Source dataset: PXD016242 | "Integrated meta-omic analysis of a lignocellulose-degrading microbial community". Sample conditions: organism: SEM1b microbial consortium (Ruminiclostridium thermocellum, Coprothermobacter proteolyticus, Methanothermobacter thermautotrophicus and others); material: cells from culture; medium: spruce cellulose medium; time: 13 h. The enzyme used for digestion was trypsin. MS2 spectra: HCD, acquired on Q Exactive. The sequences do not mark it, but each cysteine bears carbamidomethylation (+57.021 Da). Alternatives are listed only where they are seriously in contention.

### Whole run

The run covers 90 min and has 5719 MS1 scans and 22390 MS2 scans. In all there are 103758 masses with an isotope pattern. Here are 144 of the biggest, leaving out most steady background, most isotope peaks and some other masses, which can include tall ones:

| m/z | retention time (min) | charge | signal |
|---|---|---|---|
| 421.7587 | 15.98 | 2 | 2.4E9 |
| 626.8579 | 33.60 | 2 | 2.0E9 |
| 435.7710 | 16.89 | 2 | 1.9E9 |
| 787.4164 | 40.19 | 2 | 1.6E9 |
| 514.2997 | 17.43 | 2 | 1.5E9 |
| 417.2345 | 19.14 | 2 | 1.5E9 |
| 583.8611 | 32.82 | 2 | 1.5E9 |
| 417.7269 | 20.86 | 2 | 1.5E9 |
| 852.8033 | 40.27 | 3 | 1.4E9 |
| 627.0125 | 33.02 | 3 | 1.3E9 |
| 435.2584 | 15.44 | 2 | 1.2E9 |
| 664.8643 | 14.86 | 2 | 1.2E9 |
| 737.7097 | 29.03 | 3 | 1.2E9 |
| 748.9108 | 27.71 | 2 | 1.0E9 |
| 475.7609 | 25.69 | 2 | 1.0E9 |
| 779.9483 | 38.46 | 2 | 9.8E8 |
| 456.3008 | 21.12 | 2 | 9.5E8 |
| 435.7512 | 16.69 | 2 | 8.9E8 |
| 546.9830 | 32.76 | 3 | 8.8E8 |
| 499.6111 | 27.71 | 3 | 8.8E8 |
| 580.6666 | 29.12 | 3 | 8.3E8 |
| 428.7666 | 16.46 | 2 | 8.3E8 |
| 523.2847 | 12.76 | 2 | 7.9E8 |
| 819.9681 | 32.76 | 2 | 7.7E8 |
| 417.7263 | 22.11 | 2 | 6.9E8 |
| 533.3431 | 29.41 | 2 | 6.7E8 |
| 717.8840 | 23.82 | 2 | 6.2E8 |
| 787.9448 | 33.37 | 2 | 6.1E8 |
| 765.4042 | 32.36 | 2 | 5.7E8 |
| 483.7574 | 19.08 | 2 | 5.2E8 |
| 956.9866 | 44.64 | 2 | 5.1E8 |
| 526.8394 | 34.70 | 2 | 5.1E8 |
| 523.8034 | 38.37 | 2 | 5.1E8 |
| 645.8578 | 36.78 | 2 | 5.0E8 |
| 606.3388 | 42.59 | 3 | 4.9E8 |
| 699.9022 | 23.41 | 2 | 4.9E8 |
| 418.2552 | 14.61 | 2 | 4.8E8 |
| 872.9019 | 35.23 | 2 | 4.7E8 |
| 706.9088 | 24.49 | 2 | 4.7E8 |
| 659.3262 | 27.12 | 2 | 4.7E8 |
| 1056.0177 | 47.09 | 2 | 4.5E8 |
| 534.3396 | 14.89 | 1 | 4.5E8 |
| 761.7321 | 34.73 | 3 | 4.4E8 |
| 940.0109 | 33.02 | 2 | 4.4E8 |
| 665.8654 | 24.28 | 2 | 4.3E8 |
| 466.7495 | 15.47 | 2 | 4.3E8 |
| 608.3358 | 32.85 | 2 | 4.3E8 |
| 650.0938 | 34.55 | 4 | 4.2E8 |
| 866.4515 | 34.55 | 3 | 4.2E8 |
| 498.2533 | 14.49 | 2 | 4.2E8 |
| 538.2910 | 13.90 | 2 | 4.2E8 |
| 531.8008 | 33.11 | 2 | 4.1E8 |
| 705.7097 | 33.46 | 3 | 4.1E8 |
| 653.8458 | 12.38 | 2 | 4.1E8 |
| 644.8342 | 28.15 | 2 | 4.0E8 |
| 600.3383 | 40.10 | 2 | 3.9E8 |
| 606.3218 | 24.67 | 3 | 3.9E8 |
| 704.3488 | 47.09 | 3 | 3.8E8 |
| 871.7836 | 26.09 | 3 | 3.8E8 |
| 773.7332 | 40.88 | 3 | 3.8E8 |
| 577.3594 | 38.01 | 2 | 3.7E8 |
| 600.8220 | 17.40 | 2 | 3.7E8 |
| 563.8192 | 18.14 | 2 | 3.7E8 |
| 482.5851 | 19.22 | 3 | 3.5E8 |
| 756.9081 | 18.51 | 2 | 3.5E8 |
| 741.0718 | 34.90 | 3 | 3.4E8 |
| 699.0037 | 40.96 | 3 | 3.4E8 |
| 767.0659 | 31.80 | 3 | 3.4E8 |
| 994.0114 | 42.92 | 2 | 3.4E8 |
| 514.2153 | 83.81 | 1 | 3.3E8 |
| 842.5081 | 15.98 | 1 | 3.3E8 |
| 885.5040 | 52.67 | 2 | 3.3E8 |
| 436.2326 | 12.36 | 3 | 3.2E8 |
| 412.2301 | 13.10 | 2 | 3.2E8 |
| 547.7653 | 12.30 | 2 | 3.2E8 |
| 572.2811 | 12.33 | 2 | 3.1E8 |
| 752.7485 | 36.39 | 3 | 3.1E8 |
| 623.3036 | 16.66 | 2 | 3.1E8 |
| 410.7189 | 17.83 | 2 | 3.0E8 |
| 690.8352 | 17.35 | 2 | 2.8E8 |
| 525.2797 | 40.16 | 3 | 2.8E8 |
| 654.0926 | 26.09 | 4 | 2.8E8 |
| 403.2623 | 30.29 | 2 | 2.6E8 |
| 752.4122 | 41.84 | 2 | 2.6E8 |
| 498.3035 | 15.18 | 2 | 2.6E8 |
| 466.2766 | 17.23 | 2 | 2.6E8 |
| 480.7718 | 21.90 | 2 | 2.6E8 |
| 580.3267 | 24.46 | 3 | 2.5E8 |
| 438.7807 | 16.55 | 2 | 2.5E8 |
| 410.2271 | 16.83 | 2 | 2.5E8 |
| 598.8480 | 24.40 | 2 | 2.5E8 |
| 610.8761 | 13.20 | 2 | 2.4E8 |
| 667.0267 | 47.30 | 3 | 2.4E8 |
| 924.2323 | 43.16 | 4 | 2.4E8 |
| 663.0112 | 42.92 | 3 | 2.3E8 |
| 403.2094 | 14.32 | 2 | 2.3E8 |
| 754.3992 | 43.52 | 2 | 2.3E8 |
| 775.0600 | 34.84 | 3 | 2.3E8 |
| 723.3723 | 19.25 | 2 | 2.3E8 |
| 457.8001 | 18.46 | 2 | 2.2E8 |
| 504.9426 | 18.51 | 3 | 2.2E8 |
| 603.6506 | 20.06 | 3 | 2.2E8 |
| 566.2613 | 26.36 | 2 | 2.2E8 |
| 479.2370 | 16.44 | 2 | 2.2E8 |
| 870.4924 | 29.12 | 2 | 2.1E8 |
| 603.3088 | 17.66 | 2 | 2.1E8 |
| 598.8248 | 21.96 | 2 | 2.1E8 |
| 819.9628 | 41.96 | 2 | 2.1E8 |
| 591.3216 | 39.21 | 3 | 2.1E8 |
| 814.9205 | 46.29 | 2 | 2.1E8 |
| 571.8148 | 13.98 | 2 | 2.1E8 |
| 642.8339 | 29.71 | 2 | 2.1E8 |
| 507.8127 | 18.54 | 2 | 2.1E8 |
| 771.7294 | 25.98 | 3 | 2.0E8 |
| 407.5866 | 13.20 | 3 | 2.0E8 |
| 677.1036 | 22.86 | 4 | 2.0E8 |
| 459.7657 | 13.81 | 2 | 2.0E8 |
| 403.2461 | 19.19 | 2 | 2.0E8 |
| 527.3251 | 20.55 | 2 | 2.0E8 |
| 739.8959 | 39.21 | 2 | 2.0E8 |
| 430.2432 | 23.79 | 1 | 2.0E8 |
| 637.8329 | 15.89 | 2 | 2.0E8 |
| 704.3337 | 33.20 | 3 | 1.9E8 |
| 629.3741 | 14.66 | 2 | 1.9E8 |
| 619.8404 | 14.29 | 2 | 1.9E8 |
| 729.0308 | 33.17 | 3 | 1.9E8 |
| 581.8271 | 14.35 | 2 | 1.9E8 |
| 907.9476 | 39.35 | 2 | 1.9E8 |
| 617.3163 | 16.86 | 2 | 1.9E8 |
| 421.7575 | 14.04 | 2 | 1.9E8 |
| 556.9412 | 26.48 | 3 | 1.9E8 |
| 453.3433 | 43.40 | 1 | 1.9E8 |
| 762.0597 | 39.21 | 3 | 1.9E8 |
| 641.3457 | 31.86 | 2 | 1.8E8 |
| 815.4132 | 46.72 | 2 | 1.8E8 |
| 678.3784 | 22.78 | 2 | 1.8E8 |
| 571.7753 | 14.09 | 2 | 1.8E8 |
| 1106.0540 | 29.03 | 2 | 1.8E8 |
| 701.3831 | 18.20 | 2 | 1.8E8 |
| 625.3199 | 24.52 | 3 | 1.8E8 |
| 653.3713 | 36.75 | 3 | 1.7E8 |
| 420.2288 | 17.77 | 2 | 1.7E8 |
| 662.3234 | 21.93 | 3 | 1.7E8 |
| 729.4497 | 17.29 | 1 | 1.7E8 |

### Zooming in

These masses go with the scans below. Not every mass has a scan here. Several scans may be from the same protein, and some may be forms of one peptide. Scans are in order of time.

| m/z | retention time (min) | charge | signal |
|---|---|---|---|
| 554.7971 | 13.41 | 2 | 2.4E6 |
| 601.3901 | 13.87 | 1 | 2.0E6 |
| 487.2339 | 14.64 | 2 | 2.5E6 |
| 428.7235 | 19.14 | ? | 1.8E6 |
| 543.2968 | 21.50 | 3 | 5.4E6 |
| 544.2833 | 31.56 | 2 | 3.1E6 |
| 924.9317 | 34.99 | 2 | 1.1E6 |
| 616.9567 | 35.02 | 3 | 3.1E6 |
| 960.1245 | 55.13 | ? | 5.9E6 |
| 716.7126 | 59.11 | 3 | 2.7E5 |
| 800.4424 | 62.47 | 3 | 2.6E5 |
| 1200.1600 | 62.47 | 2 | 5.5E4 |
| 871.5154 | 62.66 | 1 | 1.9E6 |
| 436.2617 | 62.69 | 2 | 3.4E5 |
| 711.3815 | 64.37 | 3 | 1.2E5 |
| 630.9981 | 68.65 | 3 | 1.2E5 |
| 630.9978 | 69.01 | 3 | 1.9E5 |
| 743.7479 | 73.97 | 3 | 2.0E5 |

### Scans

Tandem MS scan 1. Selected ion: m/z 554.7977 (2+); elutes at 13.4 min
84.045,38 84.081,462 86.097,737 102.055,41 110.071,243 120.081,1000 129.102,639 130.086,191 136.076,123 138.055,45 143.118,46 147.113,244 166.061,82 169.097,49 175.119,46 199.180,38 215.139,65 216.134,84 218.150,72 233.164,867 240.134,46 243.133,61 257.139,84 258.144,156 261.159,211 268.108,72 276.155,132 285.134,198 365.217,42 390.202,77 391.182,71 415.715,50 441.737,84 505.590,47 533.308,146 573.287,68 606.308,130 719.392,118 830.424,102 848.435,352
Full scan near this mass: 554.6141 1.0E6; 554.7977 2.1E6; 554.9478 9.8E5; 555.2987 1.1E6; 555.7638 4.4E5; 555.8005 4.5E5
Interpretation: FIELSKDEK
Probability correct: 0.99
Source protein: Galactose-1-phosphate uridylyltransferase (galT, L7VR33, Thermoclostridium stercorarium)
Matched peaks:
| m/z | ion |
|---|---|
| 84.045 | imm. E-H2O |
| 84.081 | imm. K-NH3 |
| 86.097 | imm. L/I |
| 102.055 | imm. E |
| 120.081 | imm. F |
| 129.102 | y(1)-H2O |
| 130.086 | y(1)-NH3 |
| 147.113 | y(1) |
| 215.139 | internal IE-CO |
| 216.134 | internal SK |
| 233.164 | a(2) |
| 243.133 | internal IE |
| 258.144 | y(2)-H2O |
| 261.159 | b(2) |
| 276.155 | y(2) |
| 390.202 | b(3) |
| 391.182 | y(3) |
| 415.715 | y(7)-H2O 2+ |
| 606.308 | y(5) |
| 719.392 | y(6) |
| 830.424 | y(7)-H2O |
| 848.435 | y(7) |

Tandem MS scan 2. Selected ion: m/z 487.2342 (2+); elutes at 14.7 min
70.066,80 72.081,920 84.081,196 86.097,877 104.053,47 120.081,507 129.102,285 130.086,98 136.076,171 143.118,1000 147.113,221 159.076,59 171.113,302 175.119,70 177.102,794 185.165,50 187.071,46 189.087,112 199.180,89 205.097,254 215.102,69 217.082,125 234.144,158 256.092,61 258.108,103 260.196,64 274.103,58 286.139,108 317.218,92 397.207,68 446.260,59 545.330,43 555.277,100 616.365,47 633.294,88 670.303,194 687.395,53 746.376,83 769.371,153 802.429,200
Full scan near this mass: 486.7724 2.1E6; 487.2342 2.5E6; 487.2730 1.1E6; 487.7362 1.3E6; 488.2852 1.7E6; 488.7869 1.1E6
Interpretation: GFVDSAYSK
Probability correct: 0.99
Source protein: Tryptophan--tRNA ligase (trpS, B5Y8P4, Coprothermobacter proteolyticus)
Matched peaks:
| m/z | ion |
|---|---|
| 72.081 | imm. V |
| 84.081 | imm. K-NH3 |
| 120.081 | imm. F |
| 129.102 | y(1)-H2O |
| 130.086 | y(1)-NH3 |
| 136.076 | imm. Y |
| 147.113 | y(1) |
| 159.076 | internal SA |
| 177.102 | a(2) |
| 205.097 | b(2) |
| 215.102 | internal VD |
| 234.144 | y(2) |
| 256.092 | internal DSA-H2O |
| 274.103 | internal DSA |
| 397.207 | y(3) |
| 555.277 | y(5) |
| 670.303 | y(6) |
| 769.371 | y(7) |

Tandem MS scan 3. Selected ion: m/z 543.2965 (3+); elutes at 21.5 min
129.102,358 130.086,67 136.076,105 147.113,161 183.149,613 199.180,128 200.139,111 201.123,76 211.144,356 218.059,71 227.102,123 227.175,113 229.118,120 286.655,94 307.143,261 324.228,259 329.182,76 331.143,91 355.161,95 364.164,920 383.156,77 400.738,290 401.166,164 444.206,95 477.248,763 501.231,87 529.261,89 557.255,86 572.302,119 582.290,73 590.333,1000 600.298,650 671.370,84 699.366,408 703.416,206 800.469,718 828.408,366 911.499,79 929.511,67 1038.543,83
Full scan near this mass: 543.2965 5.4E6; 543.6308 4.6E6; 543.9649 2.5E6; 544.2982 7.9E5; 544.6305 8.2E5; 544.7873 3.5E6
Interpretation: no confident match

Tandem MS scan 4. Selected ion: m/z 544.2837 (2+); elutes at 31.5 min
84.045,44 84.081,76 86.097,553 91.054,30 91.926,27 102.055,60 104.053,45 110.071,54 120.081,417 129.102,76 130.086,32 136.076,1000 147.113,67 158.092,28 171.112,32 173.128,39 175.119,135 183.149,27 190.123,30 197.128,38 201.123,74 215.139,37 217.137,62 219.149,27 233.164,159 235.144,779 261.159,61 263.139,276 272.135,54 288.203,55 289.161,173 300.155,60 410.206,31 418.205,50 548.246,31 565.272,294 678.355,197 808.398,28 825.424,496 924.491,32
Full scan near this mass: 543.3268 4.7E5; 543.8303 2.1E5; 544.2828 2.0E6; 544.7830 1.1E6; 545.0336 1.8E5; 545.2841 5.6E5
Interpretation: YVFIFENR
Probability correct: 0.99
Source protein: Galactose-1-phosphate uridylyltransferase (galT, L7VR33, Thermoclostridium stercorarium)
Matched peaks:
| m/z | ion |
|---|---|
| 84.045 | imm. E-H2O |
| 86.097 | imm. L/I |
| 102.055 | imm. E |
| 120.081 | imm. F |
| 136.076 | imm. Y |
| 158.092 | y(1)-NH3 |
| 175.119 | y(1) |
| 233.164 | internal FI-CO |
| 235.144 | a(2) |
| 261.159 | internal FI |
| 263.139 | b(2) |
| 272.135 | y(2)-NH3 |
| 289.161 | y(2) |
| 410.206 | b(3) |
| 418.205 | y(3) |
| 548.246 | y(4)-NH3 |
| 565.272 | y(4) |
| 678.355 | y(5) |
| 808.398 | y(6)-NH3 |
| 825.424 | y(6) |
| 924.491 | y(7) |

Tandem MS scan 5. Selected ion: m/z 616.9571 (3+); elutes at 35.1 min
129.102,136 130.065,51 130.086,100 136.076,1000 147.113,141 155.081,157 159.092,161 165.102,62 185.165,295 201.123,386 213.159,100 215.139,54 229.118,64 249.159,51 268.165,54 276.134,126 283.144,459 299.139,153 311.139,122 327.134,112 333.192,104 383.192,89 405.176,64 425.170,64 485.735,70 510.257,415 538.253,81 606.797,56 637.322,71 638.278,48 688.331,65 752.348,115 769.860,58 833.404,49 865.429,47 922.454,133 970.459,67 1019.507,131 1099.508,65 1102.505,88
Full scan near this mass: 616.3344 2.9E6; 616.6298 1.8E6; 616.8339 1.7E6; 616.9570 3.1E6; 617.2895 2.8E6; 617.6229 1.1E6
Interpretation: YFYYLEHEEELWK
Probability correct: 0.99
Source protein: Tryptophan--tRNA ligase (trpS, B5Y8P4, Coprothermobacter proteolyticus)
Matched peaks:
| m/z | ion |
|---|---|
| 129.102 | y(1)-H2O |
| 130.086 | y(1)-NH3 |
| 136.076 | imm. Y |
| 147.113 | y(1) |
| 159.092 | imm. W |
| 283.144 | a(2) |
| 299.139 | internal YY-CO |
| 311.139 | b(2) |
| 327.134 | internal YY |
| 333.192 | y(2) |
| 485.735 | y(7) 2+ |
| 606.797 | y(9) 2+ |
| 688.331 | y(10) 2+ |
| 769.860 | y(11) 2+ |
| 833.404 | y(6) |
| 970.459 | y(7) |
| 1099.508 | y(8) |

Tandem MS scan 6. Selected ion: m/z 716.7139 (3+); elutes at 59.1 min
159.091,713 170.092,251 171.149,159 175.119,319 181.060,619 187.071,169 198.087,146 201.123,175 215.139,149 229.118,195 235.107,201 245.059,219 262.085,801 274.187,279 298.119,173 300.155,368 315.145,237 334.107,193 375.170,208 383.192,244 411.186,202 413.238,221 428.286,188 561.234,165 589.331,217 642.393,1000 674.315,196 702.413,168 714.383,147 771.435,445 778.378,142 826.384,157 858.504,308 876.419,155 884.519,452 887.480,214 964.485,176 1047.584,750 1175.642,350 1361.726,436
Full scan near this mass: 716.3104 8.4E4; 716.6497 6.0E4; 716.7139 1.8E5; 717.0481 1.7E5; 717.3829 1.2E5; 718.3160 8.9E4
Interpretation: NM[Oxidation]LADIIWQYLEPIREK
Probability correct: 0.99
Source protein: Tryptophan--tRNA ligase (trpS, B5Y8P4, Coprothermobacter proteolyticus)
Matched peaks:
| m/z | ion |
|---|---|
| 159.091 | imm. W |
| 187.071 | internal AD |
| 198.087 | b(2)-CH4SO |
| 201.123 | internal DI-CO |
| 229.118 | internal DI |
| 245.059 | b(2)-NH3 |
| 262.085 | b(2) |
| 300.155 | internal LAD |
| 315.145 | internal WQ |
| 375.170 | b(3) |
| 413.238 | internal LADI |
| 561.234 | b(5) |
| 642.393 | y(5) |
| 674.315 | b(6) |
| 771.435 | y(6) |
| 884.519 | y(7) |
| 887.480 | y(14) 2+ |
| 1047.584 | y(8) |
| 1175.642 | y(9) |
| 1361.726 | y(10) |

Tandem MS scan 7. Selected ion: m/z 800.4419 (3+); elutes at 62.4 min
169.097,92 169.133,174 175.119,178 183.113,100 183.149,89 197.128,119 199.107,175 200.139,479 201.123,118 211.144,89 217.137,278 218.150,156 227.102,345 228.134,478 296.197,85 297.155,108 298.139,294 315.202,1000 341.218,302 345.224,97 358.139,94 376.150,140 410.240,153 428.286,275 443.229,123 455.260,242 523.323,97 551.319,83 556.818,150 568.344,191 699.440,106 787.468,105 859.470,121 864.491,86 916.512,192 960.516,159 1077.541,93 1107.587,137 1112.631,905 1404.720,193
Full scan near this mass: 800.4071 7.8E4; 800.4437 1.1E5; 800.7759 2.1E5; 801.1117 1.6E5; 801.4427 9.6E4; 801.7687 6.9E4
Interpretation: NLINIGGLSLPEAFTCASLLPAK
Probability correct: 0.99
Source protein: N-acetylglucosamine-6-phosphate deacetylase (nagA2, B5Y679, Coprothermobacter proteolyticus)
Matched peaks:
| m/z | ion |
|---|---|
| 169.097 | internal PA |
| 183.149 | internal LP-CO |
| 199.107 | internal PE-CO |
| 200.139 | a(2) |
| 201.123 | y(2)-NH3 |
| 211.144 | internal LP |
| 218.150 | y(2) |
| 227.102 | internal PE |
| 228.134 | b(2) |
| 298.139 | internal PEA |
| 315.202 | y(3) |
| 341.218 | b(3) |
| 428.286 | y(4) |
| 455.260 | b(4) |
| 551.319 | b(5)-NH3 |
| 568.344 | b(5) |
| 699.440 | y(7) |
| 859.470 | y(8) |
| 864.491 | b(9)-H2O |
| 960.516 | y(9) |
| 1107.587 | y(10) |
| 1404.720 | y(13) |

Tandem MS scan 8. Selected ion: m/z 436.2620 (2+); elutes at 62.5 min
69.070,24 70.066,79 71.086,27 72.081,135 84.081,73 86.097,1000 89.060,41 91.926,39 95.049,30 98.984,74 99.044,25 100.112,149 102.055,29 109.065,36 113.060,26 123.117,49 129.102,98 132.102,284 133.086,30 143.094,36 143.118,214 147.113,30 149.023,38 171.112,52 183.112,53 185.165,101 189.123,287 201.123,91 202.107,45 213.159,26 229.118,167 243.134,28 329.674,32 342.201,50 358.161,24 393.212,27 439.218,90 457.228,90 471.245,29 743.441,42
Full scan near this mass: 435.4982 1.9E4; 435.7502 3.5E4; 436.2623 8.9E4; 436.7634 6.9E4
Interpretation: EVLDIIGL
Probability correct: 0.98
Source protein: Tryptophan--tRNA ligase (trpS, B5Y8P4, Coprothermobacter proteolyticus)
Matched peaks:
| m/z | ion |
|---|---|
| 72.081 | imm. V |
| 86.097 | imm. L/I |
| 102.055 | a(1) |
| 132.102 | y(1) |
| 171.112 | y(2)-H2O |
| 185.165 | internal VL-CO |
| 189.123 | y(2) |
| 201.123 | a(2) |
| 213.159 | internal VL |
| 229.118 | b(2) |
| 342.201 | b(3) |
| 439.218 | b(4)-H2O |
| 457.228 | b(4) |

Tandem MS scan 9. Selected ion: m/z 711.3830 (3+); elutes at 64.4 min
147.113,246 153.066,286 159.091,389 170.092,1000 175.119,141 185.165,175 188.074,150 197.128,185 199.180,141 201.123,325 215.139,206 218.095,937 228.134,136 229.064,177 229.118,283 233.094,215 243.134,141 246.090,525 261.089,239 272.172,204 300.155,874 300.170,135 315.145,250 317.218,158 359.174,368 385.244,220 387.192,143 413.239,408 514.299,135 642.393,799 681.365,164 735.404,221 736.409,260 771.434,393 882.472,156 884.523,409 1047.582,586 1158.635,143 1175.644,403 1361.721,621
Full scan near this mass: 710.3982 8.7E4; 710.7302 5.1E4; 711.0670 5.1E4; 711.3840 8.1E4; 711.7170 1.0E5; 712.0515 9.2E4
Compared with scan 6, the neutral mass is about 15.99 Da lighter. Shared peaks include that scan's y(5), y(6), y(7), y(8), y(9) and y(10). Moved by the same mass: scan 6's b(2) to 246.090, b(3) to 359.174.
Interpretation: NMLADIIWQYLEPIREK
Probability correct: 0.90
Source protein: Tryptophan--tRNA ligase (trpS, B5Y8P4, Coprothermobacter proteolyticus)
Matched peaks:
| m/z | ion |
|---|---|
| 147.113 | y(1) |
| 159.091 | imm. W |
| 201.123 | internal DI-CO |
| 215.139 | internal LE-CO |
| 218.095 | a(2) |
| 229.064 | b(2)-NH3 |
| 229.118 | internal DI |
| 243.134 | internal LE |
| 246.090 | b(2) |
| 300.155 | internal LAD |
| 300.170 | internal IW |
| 315.145 | internal WQ |
| 359.174 | b(3) |
| 413.239 | internal LADI |
| 642.393 | y(5) |
| 681.365 | y(10) 2+ |
| 771.434 | y(6) |
| 884.523 | y(7) |
| 1047.582 | y(8) |
| 1175.644 | y(9) |
| 1361.721 | y(10) |

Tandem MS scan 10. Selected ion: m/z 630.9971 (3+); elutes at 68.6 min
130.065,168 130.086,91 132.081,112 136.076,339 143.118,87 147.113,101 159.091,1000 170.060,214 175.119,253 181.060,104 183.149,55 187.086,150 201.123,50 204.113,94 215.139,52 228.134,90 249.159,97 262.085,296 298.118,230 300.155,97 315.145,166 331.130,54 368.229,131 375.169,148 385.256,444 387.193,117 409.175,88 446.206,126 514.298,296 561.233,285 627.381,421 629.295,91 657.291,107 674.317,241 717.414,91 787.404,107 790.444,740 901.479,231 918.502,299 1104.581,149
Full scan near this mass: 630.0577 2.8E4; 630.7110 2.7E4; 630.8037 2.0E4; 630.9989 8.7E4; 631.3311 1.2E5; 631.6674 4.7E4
Against scan 6, this peptide measures about 257.15 Da lighter. Shared peaks include that scan's b(2), b(3), b(5) and b(6). Shifted by that mass: that scan's y(7) to 627.381 (y(5) here), y(8) to 790.444 (y(6) here), y(9) to 918.502 (y(7) here), y(10) to 1104.581 (y(8) here).
Interpretation: NM[Oxidation]LADIIWQYLEPIR
Probability correct: 0.99
Source protein: Tryptophan--tRNA ligase (trpS, B5Y8P4, Coprothermobacter proteolyticus)
Matched peaks:
| m/z | ion |
|---|---|
| 136.076 | imm. Y |
| 159.091 | imm. W |
| 175.119 | y(1) |
| 262.085 | b(2) |
| 300.155 | internal LAD |
| 315.145 | internal WQ |
| 368.229 | y(3)-NH3 |
| 375.169 | b(3) |
| 385.256 | y(3) |
| 446.206 | b(4) |
| 514.298 | y(4) |
| 561.233 | b(5) |
| 627.381 | y(5) |
| 657.291 | b(6)-NH3 |
| 674.317 | b(6) |
| 787.404 | b(7) |
| 790.444 | y(6) |
| 901.479 | y(7)-NH3 |
| 918.502 | y(7) |
| 1104.581 | y(8) |

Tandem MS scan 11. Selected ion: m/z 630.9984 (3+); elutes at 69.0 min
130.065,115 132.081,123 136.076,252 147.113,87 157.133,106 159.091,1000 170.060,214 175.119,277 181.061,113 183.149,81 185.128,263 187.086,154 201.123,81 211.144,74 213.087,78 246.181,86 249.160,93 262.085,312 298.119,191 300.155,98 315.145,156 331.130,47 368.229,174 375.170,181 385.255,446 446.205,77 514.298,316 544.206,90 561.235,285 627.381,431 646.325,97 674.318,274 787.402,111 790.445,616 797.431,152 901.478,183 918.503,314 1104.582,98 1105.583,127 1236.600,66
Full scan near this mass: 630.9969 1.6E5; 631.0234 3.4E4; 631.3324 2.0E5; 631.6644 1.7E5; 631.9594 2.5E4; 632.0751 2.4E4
Same precursor as scan 10 and at about the same time. The peaks in common include scan 10's b(7), y(1), y(3), y(4), y(5), y(6), y(7) and y(8).
Interpretation: NM[Oxidation]LADIIWQYLEPIR
Probability correct: 0.99
Source protein: Tryptophan--tRNA ligase (trpS, B5Y8P4, Coprothermobacter proteolyticus)
Matched peaks:
| m/z | ion |
|---|---|
| 136.076 | imm. Y |
| 157.133 | internal LA-CO |
| 159.091 | imm. W |
| 175.119 | y(1) |
| 183.149 | internal PI-CO |
| 185.128 | internal LA |
| 211.144 | internal PI |
| 262.085 | b(2) |
| 300.155 | internal LAD |
| 315.145 | internal WQ |
| 368.229 | y(3)-NH3 |
| 375.170 | b(3) |
| 385.255 | y(3) |
| 446.205 | b(4) |
| 514.298 | y(4) |
| 544.206 | b(5)-NH3 |
| 561.235 | b(5) |
| 627.381 | y(5) |
| 646.325 | a(6) |
| 674.318 | b(6) |
| 787.402 | b(7) |
| 790.445 | y(6) |
| 901.478 | y(7)-NH3 |
| 918.503 | y(7) |
| 1104.582 | y(8) |
| 1105.583 | y(8) M+1 |

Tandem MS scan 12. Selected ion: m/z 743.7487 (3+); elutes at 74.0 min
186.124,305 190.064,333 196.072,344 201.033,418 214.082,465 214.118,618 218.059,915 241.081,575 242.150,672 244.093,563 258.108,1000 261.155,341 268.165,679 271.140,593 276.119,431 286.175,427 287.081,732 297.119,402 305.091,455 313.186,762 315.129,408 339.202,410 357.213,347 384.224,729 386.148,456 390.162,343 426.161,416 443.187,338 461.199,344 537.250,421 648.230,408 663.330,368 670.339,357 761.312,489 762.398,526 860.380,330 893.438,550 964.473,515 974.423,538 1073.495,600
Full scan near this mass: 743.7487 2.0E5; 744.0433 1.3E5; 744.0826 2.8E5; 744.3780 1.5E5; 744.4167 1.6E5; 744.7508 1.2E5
Interpretation: none found

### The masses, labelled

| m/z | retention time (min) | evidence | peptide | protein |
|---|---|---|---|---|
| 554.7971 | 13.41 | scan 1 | FIELSKDEK | galT |
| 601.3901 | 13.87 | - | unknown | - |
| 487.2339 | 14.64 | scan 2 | GFVDSAYSK | trpS |
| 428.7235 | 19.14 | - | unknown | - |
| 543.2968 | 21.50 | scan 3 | unknown | - |
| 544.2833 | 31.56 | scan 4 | YVFIFENR | galT |
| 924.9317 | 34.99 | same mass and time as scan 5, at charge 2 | YFYYLEHEEELWK | trpS |
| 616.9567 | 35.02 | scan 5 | YFYYLEHEEELWK | trpS |
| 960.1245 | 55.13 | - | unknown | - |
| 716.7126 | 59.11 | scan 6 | NM[Oxidation]LADIIWQYLEPIREK | trpS |
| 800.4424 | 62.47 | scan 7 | NLINIGGLSLPEAFTCASLLPAK | nagA2 |
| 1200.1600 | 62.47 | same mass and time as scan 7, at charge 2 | NLINIGGLSLPEAFTCASLLPAK | nagA2 |
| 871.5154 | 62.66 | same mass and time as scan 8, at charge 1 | EVLDIIGL | trpS |
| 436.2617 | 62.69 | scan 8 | EVLDIIGL | trpS |
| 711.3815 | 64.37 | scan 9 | NMLADIIWQYLEPIREK | trpS |
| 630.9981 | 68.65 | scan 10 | NM[Oxidation]LADIIWQYLEPIR | trpS |
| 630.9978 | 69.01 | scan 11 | NM[Oxidation]LADIIWQYLEPIR | trpS |
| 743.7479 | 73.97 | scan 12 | unknown | - |

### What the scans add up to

- Scans 1 and 4: 2 peptides of Galactose-1-phosphate uridylyltransferase (galT, L7VR33, Thermoclostridium stercorarium). These scans cover residues 112-120 and 123-130 of its 323 residues.
- Scans 2, 5, 6, 8, 9, 10 and 11: 5 peptides of Tryptophan--tRNA ligase (trpS, B5Y8P4, Coprothermobacter proteolyticus). These scans cover residues 245-253, 271-300 and 319-326 of its 326 residues.